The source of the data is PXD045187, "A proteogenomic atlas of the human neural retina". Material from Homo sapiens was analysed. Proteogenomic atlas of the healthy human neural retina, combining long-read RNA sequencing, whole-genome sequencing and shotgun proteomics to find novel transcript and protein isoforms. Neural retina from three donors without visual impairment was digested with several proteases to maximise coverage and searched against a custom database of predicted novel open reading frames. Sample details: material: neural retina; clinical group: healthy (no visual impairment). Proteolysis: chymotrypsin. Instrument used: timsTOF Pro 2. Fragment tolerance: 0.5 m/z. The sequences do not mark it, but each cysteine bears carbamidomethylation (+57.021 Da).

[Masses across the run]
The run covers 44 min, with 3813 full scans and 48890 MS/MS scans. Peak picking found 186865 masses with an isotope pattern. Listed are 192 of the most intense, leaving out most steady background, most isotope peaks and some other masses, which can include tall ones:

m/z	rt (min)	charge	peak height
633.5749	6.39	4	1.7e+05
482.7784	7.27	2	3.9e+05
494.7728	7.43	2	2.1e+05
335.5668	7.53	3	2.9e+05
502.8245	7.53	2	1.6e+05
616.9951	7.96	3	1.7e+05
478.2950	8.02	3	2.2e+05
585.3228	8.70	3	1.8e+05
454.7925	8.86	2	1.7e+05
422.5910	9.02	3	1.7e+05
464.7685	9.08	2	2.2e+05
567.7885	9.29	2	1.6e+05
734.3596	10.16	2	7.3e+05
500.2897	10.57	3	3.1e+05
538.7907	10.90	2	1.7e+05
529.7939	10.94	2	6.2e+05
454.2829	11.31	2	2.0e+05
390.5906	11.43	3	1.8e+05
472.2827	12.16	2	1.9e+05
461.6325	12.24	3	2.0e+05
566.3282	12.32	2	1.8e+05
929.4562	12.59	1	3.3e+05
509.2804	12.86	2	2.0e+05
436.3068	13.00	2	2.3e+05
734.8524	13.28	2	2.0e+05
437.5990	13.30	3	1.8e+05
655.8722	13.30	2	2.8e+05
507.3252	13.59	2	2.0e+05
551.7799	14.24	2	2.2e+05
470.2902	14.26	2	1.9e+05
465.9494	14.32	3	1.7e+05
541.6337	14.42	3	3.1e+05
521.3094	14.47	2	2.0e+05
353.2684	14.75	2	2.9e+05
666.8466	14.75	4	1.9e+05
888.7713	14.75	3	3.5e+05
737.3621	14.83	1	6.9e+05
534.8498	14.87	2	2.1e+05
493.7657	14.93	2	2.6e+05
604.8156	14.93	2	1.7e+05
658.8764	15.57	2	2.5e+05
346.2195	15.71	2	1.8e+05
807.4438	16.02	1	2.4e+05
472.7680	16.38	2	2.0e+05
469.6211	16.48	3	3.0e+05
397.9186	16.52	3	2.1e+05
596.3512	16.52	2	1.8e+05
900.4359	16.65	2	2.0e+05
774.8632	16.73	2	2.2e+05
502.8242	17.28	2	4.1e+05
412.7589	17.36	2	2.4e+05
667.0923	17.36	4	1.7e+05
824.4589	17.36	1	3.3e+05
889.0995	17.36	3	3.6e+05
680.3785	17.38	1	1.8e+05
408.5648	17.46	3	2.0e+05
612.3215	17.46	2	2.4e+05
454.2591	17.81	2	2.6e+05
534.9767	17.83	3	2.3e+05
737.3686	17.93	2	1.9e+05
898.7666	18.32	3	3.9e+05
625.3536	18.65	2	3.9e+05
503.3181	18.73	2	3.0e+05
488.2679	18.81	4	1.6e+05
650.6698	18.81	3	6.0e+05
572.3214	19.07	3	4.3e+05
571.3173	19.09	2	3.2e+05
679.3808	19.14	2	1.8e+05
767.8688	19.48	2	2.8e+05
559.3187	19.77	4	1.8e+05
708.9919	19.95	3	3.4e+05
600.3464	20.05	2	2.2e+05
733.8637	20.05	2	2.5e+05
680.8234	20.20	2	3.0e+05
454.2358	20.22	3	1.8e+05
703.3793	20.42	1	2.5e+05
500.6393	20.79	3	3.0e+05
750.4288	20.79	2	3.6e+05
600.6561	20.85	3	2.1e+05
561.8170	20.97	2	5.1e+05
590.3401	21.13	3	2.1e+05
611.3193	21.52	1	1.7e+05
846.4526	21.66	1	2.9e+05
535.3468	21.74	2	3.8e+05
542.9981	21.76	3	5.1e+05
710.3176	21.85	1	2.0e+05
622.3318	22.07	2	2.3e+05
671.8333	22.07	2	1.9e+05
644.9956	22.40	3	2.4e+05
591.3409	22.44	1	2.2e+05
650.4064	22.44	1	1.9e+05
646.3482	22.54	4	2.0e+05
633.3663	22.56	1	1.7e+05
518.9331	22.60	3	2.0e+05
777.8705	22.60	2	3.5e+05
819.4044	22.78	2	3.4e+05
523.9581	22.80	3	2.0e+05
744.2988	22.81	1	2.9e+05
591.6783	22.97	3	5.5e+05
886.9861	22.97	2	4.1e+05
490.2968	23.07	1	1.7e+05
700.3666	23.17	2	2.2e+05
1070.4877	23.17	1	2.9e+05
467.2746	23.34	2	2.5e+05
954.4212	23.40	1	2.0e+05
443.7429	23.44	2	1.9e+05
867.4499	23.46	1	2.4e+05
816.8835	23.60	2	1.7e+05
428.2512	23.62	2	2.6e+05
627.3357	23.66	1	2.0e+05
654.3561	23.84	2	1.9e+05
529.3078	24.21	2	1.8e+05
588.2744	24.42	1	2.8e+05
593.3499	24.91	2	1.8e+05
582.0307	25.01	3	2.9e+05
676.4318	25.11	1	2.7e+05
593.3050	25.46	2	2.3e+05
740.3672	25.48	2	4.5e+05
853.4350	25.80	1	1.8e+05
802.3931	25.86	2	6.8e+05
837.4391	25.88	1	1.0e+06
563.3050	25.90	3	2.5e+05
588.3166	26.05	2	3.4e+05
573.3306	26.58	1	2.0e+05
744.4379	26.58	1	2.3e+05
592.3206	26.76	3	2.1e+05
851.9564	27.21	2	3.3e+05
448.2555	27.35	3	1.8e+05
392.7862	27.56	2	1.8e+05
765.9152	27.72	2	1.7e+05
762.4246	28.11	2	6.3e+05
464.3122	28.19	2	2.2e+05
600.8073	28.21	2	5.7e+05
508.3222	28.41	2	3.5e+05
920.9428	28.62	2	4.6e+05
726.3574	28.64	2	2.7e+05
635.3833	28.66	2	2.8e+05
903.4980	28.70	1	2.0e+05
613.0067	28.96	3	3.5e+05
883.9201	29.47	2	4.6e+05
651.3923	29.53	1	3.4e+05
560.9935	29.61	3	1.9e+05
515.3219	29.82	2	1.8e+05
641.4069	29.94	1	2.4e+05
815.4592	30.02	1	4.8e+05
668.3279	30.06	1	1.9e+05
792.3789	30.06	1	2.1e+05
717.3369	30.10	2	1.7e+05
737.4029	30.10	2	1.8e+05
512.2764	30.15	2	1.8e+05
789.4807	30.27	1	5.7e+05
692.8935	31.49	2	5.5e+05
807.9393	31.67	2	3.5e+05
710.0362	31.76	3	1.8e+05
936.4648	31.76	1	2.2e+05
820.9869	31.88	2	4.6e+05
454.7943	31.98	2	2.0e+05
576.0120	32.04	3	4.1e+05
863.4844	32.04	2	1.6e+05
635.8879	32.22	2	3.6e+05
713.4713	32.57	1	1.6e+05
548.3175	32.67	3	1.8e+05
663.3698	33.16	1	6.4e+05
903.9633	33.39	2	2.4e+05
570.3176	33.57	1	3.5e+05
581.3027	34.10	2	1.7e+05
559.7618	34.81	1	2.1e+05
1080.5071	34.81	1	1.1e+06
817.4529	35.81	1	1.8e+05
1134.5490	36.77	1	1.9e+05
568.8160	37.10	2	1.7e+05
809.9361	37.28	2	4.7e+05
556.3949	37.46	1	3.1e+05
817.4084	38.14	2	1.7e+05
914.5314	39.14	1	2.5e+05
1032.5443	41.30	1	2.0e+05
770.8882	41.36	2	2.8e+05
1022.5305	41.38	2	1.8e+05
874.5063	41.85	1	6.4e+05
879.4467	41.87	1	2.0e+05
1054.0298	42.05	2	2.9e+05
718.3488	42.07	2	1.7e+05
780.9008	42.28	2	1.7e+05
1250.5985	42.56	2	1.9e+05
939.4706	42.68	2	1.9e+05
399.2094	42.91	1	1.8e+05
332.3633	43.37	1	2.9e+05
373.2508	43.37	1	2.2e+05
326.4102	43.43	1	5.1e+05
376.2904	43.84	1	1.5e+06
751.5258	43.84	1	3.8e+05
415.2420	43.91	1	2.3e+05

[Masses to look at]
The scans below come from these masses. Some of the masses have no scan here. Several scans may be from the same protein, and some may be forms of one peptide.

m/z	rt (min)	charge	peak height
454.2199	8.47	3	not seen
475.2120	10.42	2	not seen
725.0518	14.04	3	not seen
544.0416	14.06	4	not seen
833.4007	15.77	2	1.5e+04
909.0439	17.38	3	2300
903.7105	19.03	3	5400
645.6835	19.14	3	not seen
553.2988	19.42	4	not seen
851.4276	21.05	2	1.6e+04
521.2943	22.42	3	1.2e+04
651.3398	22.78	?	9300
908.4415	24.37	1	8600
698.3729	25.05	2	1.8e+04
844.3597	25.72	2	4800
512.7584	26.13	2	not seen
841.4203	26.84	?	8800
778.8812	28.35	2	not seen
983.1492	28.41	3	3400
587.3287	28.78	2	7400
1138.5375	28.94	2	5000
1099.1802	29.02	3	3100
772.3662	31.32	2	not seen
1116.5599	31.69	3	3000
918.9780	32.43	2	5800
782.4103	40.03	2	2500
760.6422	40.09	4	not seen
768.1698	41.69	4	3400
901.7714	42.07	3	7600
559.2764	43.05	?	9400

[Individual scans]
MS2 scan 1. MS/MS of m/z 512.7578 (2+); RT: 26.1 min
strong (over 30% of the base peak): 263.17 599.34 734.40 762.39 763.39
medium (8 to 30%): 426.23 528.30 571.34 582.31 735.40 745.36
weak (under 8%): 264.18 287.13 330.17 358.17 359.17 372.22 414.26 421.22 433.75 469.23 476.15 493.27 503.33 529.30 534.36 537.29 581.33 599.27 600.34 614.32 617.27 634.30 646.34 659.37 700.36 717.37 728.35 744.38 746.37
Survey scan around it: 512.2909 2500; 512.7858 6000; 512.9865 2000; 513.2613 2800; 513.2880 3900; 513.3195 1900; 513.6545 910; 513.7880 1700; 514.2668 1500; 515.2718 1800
Plausible peptides: {"KLGDNAYPF": 0.99}
Protein: Arrestin-C (ARR3, P36575)
Fragment assignments: 762.39 b7, 263.17 y2, 599.34 b6, 763.39 b7 iso1, 571.34 a6, 745.36 b7-NH3, 426.23 y3, 528.30 b5, 582.31 b6-NH3, 600.34 b6 iso1, 746.37 b7-NH3 iso1, 581.33 b6-H2O, 414.26 b4, 744.38 b7-H2O

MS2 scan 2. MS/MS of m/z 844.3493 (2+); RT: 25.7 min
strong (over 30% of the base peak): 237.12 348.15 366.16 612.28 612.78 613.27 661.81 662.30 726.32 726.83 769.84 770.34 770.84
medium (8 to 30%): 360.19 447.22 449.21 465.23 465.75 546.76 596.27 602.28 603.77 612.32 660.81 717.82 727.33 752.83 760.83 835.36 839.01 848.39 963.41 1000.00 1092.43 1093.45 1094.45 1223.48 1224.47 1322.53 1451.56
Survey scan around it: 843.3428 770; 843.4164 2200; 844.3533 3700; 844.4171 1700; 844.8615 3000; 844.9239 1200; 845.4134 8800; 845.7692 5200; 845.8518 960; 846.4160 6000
Plausible peptides: {"AEQAERYDEMVESM": 0.99}
Protein: 14-3-3 protein epsilon (YWHAE, P62258)
Fragment assignments: 726.32 b12²⁺, 661.81 b11²⁺, 237.12 y2, 612.28 b10²⁺, 366.16 y3, 348.15 y3-H2O, 769.84 b13²⁺, 1223.48 b10, 465.23 y4, 1322.53 b11, 835.36 p-H2O²⁺, 546.76 b9²⁺, 1092.43 b9, 447.22 y4-H2O, 1224.47 b10 iso1, 1451.56 b12, 1093.45 b9 iso1, 848.39 b7, 596.27 y5, 963.41 b8

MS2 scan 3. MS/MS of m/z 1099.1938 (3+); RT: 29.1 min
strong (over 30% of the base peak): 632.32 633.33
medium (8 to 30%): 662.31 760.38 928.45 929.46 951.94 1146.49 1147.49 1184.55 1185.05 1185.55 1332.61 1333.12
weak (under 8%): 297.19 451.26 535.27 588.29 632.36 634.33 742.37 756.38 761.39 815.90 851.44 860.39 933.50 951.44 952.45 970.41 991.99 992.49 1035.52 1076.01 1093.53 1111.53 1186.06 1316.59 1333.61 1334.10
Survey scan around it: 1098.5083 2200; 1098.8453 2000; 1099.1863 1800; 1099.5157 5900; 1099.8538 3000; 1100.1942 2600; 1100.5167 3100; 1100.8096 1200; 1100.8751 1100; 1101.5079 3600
Plausible peptides: {"QGYGQQPTSQAPAPAFSGQPQQLPAQPPQQY": 0.60}
Protein: Protein TFG (TFG, Q92734), if the peptide is right
Fragment assignments: 632.32 y5, 1184.55 b23²⁺, 928.45 y8, 662.31 b6, 1332.61 b26²⁺, 1146.49 b11, 760.38 y6, 1147.49 b11 iso1, 951.44 b19²⁺, 535.27 y4, 761.39 y6 iso1, 860.39 b8

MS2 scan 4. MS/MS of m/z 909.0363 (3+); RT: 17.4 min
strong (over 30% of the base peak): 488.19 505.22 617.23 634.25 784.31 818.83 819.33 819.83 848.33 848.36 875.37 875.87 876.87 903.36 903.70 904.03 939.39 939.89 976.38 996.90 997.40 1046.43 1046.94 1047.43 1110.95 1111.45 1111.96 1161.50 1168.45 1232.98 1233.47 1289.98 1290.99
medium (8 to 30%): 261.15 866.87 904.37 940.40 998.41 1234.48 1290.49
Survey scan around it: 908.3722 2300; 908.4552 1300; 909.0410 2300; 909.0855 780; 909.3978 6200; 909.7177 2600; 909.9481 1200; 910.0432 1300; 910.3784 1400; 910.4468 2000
Plausible peptides: {"TSDM(ox)QGDGEEQNKEALQDVEDENQ": 0.90}
Protein: 14-3-3 protein epsilon (YWHAE, P62258)
Fragment assignments: 939.39 b17²⁺, 875.37 b16²⁺, 1110.95 b20²⁺, 1046.43 b19²⁺, 505.22 y4, 848.33 y7, 1233.47 b22²⁺, 903.36 p-H2O³⁺, 976.38 y8, 818.83 b15²⁺, 634.25 y5, 1168.45 b21²⁺, 1289.98 b23²⁺, 997.40 b18²⁺, 261.15 y2

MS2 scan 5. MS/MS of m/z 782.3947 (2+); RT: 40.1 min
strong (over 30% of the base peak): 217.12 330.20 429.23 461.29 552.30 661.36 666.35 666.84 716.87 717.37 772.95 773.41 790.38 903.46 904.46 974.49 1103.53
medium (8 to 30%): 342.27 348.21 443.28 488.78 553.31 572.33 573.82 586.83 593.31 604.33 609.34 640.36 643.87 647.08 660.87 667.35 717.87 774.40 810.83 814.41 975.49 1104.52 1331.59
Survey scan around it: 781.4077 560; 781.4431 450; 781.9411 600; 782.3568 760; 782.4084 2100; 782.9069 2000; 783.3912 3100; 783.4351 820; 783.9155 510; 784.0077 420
Plausible peptides: {"AKAAFDDAIAELDTL": 0.99}
Protein: 14-3-3 protein epsilon (YWHAE, P62258)
Fragment assignments: 773.41 p-H2O²⁺, 903.46 b9, 716.87 b14²⁺, 666.35 b13²⁺, 330.20 y3-H2O, 552.30 b11²⁺, 904.46 b9 iso1, 461.29 y4, 1103.53 b11, 661.36 y6, 974.49 b10, 790.38 b8, 774.40 y7, 1104.52 b11 iso1, 1331.59 b13, 443.28 y4-H2O, 572.33 y5-H2O, 342.27 b4, 604.33 b6, 348.21 y3

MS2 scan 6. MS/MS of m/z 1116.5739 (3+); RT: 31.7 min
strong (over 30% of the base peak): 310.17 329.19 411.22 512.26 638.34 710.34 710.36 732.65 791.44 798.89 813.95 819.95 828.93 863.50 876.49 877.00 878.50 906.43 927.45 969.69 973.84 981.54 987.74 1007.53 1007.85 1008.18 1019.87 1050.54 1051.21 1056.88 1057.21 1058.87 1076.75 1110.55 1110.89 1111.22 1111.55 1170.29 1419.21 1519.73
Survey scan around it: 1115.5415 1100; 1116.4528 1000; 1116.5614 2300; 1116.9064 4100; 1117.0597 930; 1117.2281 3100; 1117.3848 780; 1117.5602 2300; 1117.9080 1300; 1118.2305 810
Plausible peptides: {"QSQKGVQGIIVVNTEGIPIKSTMDNPTTTQY": 0.90}
Protein: Dynein light chain roadblock-type 1 (DYNLRB1, Q9NP97)
Fragment assignments: 710.36 y6, 512.26 y4, 1110.89 p-H2O³⁺, 411.22 y3, 876.49 b17²⁺, 1519.73 b29²⁺, 310.17 y2, 1419.21 b27²⁺, 791.44 b15²⁺, 819.95 b16²⁺, 981.54 b19²⁺

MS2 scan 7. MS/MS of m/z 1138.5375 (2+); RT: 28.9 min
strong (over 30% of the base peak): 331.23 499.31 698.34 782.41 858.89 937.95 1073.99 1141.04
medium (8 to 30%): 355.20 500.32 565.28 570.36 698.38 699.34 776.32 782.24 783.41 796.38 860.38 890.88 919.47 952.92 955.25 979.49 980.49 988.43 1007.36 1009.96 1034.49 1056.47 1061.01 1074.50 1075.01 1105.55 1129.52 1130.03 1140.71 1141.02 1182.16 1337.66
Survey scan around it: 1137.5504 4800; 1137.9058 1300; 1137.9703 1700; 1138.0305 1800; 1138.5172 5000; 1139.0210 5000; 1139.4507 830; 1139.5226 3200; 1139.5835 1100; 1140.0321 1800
Plausible peptides: {"GAPRNSDPALGLDDDPDAPAAQL": 0.90}
Protein: ProSAAS (PCSK1N, Q9UHG2)
Fragment assignments: 499.31 y5, 698.34 b7, 331.23 y3, 937.95 b19²⁺, 782.41 y8, 979.49 b10, 1074.50 y21²⁺, 500.32 y5 iso1, 980.49 b10 iso1, 1129.52 p-H2O²⁺, 783.41 y8 iso1, 570.36 y6, 565.28 b6-H2O, 796.38 b16²⁺

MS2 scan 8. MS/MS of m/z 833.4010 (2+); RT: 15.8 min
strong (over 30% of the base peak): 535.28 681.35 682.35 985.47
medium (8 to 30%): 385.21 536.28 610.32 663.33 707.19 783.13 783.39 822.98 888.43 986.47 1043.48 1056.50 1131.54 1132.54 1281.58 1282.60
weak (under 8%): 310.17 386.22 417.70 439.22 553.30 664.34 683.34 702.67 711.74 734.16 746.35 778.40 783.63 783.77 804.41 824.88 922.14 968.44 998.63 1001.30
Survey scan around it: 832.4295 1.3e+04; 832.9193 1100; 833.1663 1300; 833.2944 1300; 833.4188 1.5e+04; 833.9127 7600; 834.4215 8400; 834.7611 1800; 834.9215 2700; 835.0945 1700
Plausible peptides: {"GAQQPQAPPQQPQQY": 0.99}
Protein: Protein TFG (TFG, Q92734)
Fragment assignments: 681.35 b7, 985.47 y8, 682.35 b7 iso1, 535.28 y4, 1131.54 b11, 1281.58 y11, 385.21 b4, 610.32 b6, 1132.54 b11 iso1, 663.33 y5, 1282.60 y11 iso1, 1056.50 y9, 888.43 y7, 310.17 y2, 778.40 b8, 968.44 y8-NH3

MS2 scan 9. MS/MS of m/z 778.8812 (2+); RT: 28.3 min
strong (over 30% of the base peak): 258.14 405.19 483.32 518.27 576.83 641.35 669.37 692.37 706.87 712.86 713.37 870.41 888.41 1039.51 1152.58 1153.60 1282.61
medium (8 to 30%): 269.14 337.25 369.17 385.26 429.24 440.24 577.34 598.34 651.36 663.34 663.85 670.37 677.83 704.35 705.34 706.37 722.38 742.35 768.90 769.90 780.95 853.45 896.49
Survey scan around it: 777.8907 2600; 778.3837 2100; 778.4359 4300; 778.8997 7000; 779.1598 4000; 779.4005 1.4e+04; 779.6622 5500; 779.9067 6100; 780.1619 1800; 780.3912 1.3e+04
Plausible peptides: {"KTPGVDAPSWLEEQ": 0.99}
Protein: Arfaptin-1 (ARFIP1, P53367)
Fragment assignments: 669.37 b7, 1039.51 b10, 258.14 y2-H2O, 888.41 y7, 405.19 y3, 641.35 b12²⁺ or a7, 1152.58 b11, 576.83 b11²⁺, 518.27 y4, 1153.60 b11 iso1, 483.32 b5, 670.37 b7 iso1, 853.45 b9, 651.36 b7-H2O, 704.35 y5, 769.90 p-H2O²⁺, 598.34 b6

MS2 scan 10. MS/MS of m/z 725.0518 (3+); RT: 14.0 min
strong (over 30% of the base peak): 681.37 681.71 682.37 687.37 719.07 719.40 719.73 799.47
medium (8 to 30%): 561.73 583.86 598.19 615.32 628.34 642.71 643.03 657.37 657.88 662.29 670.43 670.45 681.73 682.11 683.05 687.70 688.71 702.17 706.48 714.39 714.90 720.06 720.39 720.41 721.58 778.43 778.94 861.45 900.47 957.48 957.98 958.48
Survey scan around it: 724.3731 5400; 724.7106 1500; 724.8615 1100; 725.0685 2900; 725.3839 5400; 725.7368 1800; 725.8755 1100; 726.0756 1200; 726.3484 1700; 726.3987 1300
Plausible peptides: {"RIISSIEQKEENKGGEDKL": 0.90}
Protein: 14-3-3 protein epsilon (YWHAE, P62258)
Fragment assignments: 681.71 b18³⁺, 719.40 p-H2O³⁺, 799.47 b7, 657.37 b11²⁺, 670.45 b6, 714.39 b12²⁺, 778.43 b13²⁺, 957.48 b17²⁺

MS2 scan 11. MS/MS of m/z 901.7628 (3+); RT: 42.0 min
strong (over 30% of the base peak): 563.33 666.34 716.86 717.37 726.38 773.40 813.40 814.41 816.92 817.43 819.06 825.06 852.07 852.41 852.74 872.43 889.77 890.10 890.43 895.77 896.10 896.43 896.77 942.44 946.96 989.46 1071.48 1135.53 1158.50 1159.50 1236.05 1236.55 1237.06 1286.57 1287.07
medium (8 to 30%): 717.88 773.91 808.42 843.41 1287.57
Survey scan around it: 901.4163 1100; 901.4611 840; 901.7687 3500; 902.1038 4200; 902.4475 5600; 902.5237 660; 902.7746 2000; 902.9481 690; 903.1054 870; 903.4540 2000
Plausible peptides: {"AKAAFDDAIAELDTLSEESYKDSTL": 0.90}
Protein: 14-3-3 protein epsilon (YWHAE, P62258)
Fragment assignments: 896.10 p-H2O³⁺, 1158.50 y10, 563.33 y5, 813.40 y7, 1236.05 b23²⁺, 726.38 y6, 773.40 b15²⁺, 942.44 y8, 716.86 b14²⁺, 1287.07 b24²⁺, 816.92 b16²⁺, 1071.48 y9, 666.34 b13²⁺, 989.46 b19²⁺, 1159.50 y10 iso1, 1135.53 b21²⁺

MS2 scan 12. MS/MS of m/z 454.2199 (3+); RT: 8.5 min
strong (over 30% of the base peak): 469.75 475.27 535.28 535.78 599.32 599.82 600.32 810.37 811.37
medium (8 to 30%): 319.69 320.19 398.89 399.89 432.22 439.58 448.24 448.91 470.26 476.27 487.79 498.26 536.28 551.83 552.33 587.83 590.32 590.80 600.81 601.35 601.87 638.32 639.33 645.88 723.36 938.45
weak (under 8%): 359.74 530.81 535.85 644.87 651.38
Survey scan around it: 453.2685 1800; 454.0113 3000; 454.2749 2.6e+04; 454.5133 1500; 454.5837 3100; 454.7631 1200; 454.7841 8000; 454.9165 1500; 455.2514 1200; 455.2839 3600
Plausible peptides: {"YKMKGDYHRY": 0.99}
Protein: 14-3-3 protein epsilon (YWHAE, P62258)
Fragment assignments: 599.32 y9²⁺, 535.28 y8²⁺, 810.37 y6, 475.27 y3, 469.75 y7²⁺, 638.32 y4, 723.36 b6, 399.89 y9³⁺, 448.24 p-H2O³⁺, 938.45 y7, 319.69 y4²⁺, 476.27 y3 iso1

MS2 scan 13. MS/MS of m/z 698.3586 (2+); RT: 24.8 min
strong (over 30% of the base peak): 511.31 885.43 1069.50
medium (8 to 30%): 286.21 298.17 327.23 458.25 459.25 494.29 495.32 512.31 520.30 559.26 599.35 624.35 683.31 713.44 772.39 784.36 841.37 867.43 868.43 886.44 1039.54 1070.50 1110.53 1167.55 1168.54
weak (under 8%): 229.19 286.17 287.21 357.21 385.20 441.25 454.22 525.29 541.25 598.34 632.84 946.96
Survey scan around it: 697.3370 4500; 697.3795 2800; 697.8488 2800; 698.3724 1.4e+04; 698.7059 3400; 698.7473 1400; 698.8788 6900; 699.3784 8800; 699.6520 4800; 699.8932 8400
Plausible peptides: {"QVVPAESSSPQGPL": 0.99}
Protein: Arrestin-C (ARR3, P36575)
Fragment assignments: 511.31 y5, 885.43 b9, 1069.50 y11, 494.29 y5-NH3, 327.23 b3, 1110.53 b11, 286.21 y3, 624.35 b6, 512.31 y5 iso1, 886.44 b9 iso1, 772.39 y8, 1168.54 y12, 1070.50 y11 iso1, 867.43 b9-H2O, 1167.55 b12, 495.32 b5, 598.34 y6, 229.19 y2

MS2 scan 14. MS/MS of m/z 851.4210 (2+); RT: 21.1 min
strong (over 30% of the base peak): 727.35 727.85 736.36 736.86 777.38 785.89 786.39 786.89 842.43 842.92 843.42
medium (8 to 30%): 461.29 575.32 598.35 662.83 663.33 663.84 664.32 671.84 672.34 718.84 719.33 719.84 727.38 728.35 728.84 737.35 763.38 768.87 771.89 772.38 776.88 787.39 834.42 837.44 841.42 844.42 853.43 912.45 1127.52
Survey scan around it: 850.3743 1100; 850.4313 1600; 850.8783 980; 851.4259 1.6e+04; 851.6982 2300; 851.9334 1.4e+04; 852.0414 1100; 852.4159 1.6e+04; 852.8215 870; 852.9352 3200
Plausible peptides: {"QREALENANTNTEVL": 0.99}
Protein: Charged multivesicular body protein 4b (CHMP4B, Q9H444)
Fragment assignments: 736.36 b13²⁺, 785.89 b14²⁺, 727.35 b6, 842.43 p-H2O²⁺, 598.35 b5, 671.84 b12²⁺, 461.29 y4, 1127.52 b10, 575.32 y5, 912.45 b8, 841.42 b7, 772.38 y7-H2O

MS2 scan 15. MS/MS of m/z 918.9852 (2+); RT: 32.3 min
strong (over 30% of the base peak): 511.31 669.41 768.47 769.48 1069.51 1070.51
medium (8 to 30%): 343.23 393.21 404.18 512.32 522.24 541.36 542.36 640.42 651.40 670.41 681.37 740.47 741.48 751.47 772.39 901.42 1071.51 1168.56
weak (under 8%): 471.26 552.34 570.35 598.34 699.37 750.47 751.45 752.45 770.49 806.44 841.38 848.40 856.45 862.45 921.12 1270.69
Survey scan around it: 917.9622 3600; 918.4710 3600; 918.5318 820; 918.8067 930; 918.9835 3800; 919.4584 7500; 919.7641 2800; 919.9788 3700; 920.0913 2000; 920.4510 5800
Compared with scan 13, this peptide measures about 441.25 Da heavier. The peaks in common include scan 13's y5, y6, y8, y11 and y12. Moved by the same mass: scan 13's b3 to 768.47 (b7 here).
Plausible peptides: {"VQTLQVVPAESSSPQGPL": 0.90}
Protein: Arrestin-C (ARR3, P36575)
Fragment assignments: 768.47 b7, 1069.51 y11, 769.48 b7 iso1, 511.31 y5, 1070.51 y11 iso1, 669.41 b6, 772.39 y8, 751.47 b7-NH3, 512.32 y5 iso1, 901.42 y9, 1168.56 y12, 740.47 a7, 651.40 b6-H2O, 750.47 b7-H2O, 570.35 b5, 552.34 b5-H2O, 848.40 b8-NH3, 752.45 b7-NH3 iso1, 598.34 y6

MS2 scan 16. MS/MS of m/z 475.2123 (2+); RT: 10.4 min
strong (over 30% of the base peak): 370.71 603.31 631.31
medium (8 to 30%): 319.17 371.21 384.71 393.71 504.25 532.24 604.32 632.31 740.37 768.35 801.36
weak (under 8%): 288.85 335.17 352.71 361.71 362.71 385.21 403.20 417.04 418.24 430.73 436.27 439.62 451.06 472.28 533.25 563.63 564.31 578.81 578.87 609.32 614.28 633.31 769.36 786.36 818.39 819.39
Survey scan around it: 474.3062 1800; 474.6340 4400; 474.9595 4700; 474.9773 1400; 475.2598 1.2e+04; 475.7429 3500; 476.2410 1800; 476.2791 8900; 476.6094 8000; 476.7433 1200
Plausible peptides: {"MDREVHY": 0.90}
Protein: Arrestin-C (ARR3, P36575)
Fragment assignments: 631.31 b5, 603.31 a5, 532.24 b4, 768.35 b6, 384.71 b6²⁺, 632.31 b5 iso1, 319.17 y2, 504.25 a4, 740.37 a6, 801.36 y6-NH3, 769.36 b6 iso1, 385.21 b3-H2O, 614.28 b5-NH3, 403.20 b3, 533.25 b4 iso1, 418.24 y3, 818.39 y6

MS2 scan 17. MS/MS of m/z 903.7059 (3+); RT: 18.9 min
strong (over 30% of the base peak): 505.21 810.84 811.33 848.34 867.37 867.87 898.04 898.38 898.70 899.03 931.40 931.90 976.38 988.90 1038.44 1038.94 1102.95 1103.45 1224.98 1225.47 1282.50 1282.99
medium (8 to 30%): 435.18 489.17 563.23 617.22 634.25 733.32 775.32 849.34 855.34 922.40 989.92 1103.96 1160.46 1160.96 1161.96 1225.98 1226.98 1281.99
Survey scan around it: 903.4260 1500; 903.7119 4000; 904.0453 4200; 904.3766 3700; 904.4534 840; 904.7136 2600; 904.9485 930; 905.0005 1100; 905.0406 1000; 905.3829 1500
Against scan 4, the neutral mass is about 15.99 Da lighter. Shared peaks include scan 4's y4, y5, y7 and y8. Moved by the same mass, divided by the ion's charge: that scan's b15²⁺ to 810.84, b16²⁺ to 867.37, b17²⁺ to 931.40, b19²⁺ to 1038.44, b20²⁺ to 1102.95.
Plausible peptides: {"TSDMQGDGEEQNKEALQDVEDENQ": 0.90}
Protein: 14-3-3 protein epsilon (YWHAE, P62258)
Fragment assignments: 931.40 b17²⁺, 848.34 y7, 898.04 p-H2O³⁺, 1282.50 b23²⁺, 505.21 y4, 1224.98 b22²⁺, 1038.44 b19²⁺, 810.84 b15²⁺, 988.90 b18²⁺, 1102.95 b20²⁺, 867.37 b16²⁺, 976.38 y8, 849.34 y7 iso1, 1160.96 b21²⁺, 634.25 y5, 617.22 y5-NH3, 563.23 b5, 733.32 y6, 922.40 b17-H2O²⁺, 435.18 b4, 775.32 b14²⁺ or b8-NH3

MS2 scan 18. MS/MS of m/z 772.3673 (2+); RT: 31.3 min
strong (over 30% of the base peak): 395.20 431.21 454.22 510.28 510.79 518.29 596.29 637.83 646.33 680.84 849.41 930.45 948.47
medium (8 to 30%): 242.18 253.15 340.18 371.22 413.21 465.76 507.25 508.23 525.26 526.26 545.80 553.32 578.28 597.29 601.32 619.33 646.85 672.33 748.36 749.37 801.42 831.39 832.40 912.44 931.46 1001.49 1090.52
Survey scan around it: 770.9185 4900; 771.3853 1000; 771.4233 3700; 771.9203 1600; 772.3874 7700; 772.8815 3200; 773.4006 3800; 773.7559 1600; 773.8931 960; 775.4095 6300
Plausible peptides: {"IQEFTETVAANSSF": 0.99}
Protein: Arrestin-C (ARR3, P36575)
Fragment assignments: 596.29 y6, 930.45 b8-H2O, 948.47 b8, 454.22 y4, 849.41 b7, 518.29 b4, 831.39 b7-H2O, 578.28 y6-H2O, 525.26 y5, 748.36 b6, 597.29 y6 iso1, 619.33 b5, 601.32 b5-H2O, 371.22 b3, 242.18 b2, 340.18 y3, 1001.49 b9-H2O, 508.23 y5-NH3, 1090.52 b10, 253.15 y2, 507.25 y5-H2O

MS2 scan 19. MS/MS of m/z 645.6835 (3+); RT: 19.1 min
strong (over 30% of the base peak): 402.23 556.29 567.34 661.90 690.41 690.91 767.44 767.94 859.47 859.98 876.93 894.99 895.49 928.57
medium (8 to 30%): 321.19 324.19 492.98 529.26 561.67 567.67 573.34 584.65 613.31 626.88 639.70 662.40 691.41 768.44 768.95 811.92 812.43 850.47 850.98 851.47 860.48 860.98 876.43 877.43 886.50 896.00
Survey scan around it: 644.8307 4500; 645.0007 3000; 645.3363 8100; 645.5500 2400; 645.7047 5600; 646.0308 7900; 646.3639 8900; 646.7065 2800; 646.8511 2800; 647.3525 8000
Plausible peptides: {"VVRKVQFAPPEAGPGPSAQ": 0.90}
Protein: Arrestin-C (ARR3, P36575)
Fragment assignments: 894.99 b18²⁺, 690.41 b13²⁺, 767.44 b15²⁺, 928.57 b8, 859.47 b17²⁺, 402.23 y4, 556.29 y6, 661.90 b12²⁺, 613.31 y7, 850.47 b17-H2O²⁺, 639.70 p-H2O³⁺

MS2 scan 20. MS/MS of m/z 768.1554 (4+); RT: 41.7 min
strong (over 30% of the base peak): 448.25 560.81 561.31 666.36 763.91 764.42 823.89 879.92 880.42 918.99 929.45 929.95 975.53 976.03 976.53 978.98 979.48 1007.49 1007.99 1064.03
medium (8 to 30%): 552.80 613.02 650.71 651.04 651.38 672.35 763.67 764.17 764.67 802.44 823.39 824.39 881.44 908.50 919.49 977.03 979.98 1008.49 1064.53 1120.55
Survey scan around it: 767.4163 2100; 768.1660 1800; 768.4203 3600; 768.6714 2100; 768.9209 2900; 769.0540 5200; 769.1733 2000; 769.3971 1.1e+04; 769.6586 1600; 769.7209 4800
Plausible peptides: {"KLICCDILDVLDKHLIPAANTGESKVF": 0.60}
Protein: 14-3-3 protein epsilon (YWHAE, P62258), if the peptide is right
Fragment assignments: 560.81 y11²⁺, 976.03 b16²⁺, 763.91 p-H2O⁴⁺, 666.36 y6, 918.99 b15²⁺, 672.35 b11²⁺, 651.04 b16³⁺, 1120.55 y11, 802.44 b21³⁺, 613.02 b15³⁺

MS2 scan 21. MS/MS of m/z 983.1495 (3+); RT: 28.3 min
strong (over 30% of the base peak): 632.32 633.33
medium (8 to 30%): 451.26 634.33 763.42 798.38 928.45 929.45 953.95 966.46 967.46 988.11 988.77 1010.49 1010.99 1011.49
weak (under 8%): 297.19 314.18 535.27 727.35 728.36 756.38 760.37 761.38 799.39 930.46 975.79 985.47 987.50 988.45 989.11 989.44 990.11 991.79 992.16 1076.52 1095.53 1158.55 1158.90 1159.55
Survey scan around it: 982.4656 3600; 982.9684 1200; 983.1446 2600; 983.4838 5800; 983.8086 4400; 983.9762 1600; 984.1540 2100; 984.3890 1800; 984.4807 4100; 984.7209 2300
Plausible peptides: {"GQQPTSQAPAPAFSGQPQQLPAQPPQQY": 0.90}
Protein: Protein TFG (TFG, Q92734)
Fragment assignments: 632.32 y5, 633.33 y5 iso1, 928.45 y8, 1010.99 b20²⁺, 929.45 y8 iso1, 966.46 b10, 798.38 b8, 967.46 b10 iso1, 953.95 b19²⁺, 799.39 b8 iso1, 727.35 b7, 1158.55 b23²⁺, 314.18 b3, 297.19 b3-NH3, 760.37 y6, 535.27 y4, 728.36 b7 iso1

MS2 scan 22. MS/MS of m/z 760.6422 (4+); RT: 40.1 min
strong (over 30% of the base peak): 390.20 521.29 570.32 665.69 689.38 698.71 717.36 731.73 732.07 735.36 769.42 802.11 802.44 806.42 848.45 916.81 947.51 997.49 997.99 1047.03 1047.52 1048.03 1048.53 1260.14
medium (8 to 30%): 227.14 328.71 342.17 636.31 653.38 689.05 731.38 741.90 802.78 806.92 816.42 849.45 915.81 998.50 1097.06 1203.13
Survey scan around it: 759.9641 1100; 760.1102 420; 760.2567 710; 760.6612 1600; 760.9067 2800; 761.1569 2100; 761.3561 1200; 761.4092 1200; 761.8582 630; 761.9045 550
Plausible peptides: {"LGKRDFVDHVDTVEPIDGVVLVDPEYL": 0.99}
Protein: Arrestin-C (ARR3, P36575)
Fragment assignments: 731.73 b20³⁺, 997.49 b18²⁺, 698.71 b19³⁺, 1047.03 b19²⁺, 848.45 y7, 735.36 y6, 570.32 b5, 947.51 y8, 665.69 b18³⁺, 521.29 y4, 769.42 b21³⁺, 806.42 b14²⁺, 717.36 b6, 802.44 b22³⁺, 1260.14 b23²⁺, 741.90 b13²⁺, 636.31 y5, 1097.06 b20²⁺, 915.81 b25³⁺, 849.45 y7 iso1, 816.42 b7, 1203.13 b22²⁺

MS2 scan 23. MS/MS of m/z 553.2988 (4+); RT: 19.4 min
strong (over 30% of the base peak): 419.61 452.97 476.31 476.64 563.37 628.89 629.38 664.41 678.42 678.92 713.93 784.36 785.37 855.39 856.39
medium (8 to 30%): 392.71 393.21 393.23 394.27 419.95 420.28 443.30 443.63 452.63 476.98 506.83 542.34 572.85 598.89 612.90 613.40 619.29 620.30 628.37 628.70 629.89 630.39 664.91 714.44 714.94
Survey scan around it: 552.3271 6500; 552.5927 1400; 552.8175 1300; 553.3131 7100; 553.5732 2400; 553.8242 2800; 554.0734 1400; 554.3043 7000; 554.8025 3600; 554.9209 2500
Plausible peptides: {"RIRSKKNEIMVAPDKDYF": 0.90}
Protein: Dynein light chain roadblock-type 1 (DYNLRB1, Q9NP97)
Fragment assignments: 785.37 y13²⁺, 784.36 y6, 628.89 b10²⁺, 476.64 b12³⁺, 664.41 y11²⁺, 452.97 b11³⁺, 678.42 b11²⁺, 713.93 b12²⁺, 563.37 b9²⁺, 855.39 y7, 392.71 y6²⁺, 506.83 b8²⁺

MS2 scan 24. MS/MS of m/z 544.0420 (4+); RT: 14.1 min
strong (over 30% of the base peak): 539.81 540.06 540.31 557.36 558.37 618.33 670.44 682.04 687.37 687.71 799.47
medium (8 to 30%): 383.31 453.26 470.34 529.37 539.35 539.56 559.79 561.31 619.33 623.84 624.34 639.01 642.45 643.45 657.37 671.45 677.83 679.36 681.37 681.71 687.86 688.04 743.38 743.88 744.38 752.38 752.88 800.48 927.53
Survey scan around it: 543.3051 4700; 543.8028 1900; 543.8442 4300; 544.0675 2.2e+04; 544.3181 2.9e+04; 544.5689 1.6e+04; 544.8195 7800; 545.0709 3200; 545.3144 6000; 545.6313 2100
Same neutral mass as scan 10, at another charge and at about the same time. The peaks in common include scan 10's b6, b7 and b11²⁺.
Plausible peptides: {"RIISSIEQKEENKGGEDKL": 0.99}
Protein: 14-3-3 protein epsilon (YWHAE, P62258)
Fragment assignments: 557.36 b5, 618.33 y6, 670.44 b6, 799.47 b7, 687.71 y12²⁺, 558.37 b5 iso1, 752.38 y13²⁺, 623.84 y11²⁺, 671.45 b6 iso1, 539.35 b5-H2O, 642.45 a6, 619.33 y6 iso1, 800.48 b7 iso1, 529.37 a5, 561.31 y5, 383.31 b3, 927.53 b8, 657.37 b11²⁺, 559.79 y10²⁺, 470.34 b4

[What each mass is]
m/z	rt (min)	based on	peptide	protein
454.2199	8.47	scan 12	YKMKGDYHRY	YWHAE
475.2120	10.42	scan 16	MDREVHY	ARR3
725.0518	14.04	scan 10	RIISSIEQKEENKGGEDKL	YWHAE
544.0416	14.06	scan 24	RIISSIEQKEENKGGEDKL	YWHAE
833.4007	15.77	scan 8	GAQQPQAPPQQPQQY	TFG
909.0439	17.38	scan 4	TSDM(ox)QGDGEEQNKEALQDVEDENQ	YWHAE
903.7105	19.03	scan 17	TSDMQGDGEEQNKEALQDVEDENQ	YWHAE
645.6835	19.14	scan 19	VVRKVQFAPPEAGPGPSAQ	ARR3
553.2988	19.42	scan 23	RIRSKKNEIMVAPDKDYF	DYNLRB1
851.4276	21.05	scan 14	QREALENANTNTEVL	CHMP4B
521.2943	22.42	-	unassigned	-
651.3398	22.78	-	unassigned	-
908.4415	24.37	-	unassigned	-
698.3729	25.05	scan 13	QVVPAESSSPQGPL	ARR3
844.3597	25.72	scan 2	AEQAERYDEMVESM	YWHAE
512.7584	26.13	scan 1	KLGDNAYPF	ARR3
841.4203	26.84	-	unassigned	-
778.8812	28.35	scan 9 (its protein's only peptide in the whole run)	KTPGVDAPSWLEEQ	ARFIP1 (rests on one peptide)
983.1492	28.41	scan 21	GQQPTSQAPAPAFSGQPQQLPAQPPQQY	TFG
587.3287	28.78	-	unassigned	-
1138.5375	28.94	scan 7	GAPRNSDPALGLDDDPDAPAAQL	PCSK1N
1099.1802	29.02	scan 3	QGYGQQPTSQAPAPAFSGQPQQLPAQPPQQY (uncertain)	TFG, if the peptide is right
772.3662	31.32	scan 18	IQEFTETVAANSSF	ARR3
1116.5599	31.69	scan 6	QSQKGVQGIIVVNTEGIPIKSTMDNPTTTQY	DYNLRB1
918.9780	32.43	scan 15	VQTLQVVPAESSSPQGPL	ARR3
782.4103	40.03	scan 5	AKAAFDDAIAELDTL	YWHAE
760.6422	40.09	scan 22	LGKRDFVDHVDTVEPIDGVVLVDPEYL	ARR3
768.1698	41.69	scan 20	KLICCDILDVLDKHLIPAANTGESKVF (uncertain)	YWHAE, if the peptide is right
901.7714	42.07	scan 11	AKAAFDDAIAELDTLSEESYKDSTL	YWHAE
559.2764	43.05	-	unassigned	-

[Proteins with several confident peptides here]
- Scans 1, 13, 15, 16, 18, 19 and 22: 7 peptides of Arrestin-C (ARR3, P36575). These scans cover residues 18-44, 77-94, 104-112, 164-182, 200-206 and 252-265 of its 388 residues.
- Scans 2, 4, 5, 10, 11, 12, 17 and 24: 6 peptides of 14-3-3 protein epsilon (YWHAE, P62258). These scans cover residues 14-27, 61-79, 122-131, 195-219 and 232-255 of its 255 residues. Scan 20 may belong here too.
- Scans 6 and 23: 2 peptides of Dynein light chain roadblock-type 1 (DYNLRB1, Q9NP97). These scans cover residues 12-42 and 70-87 of its 96 residues.
- Scans 8 and 21: 2 peptides of Protein TFG (TFG, Q92734). These scans cover residues 254-268 and 292-319 of its 400 residues. Scan 3 may belong here too.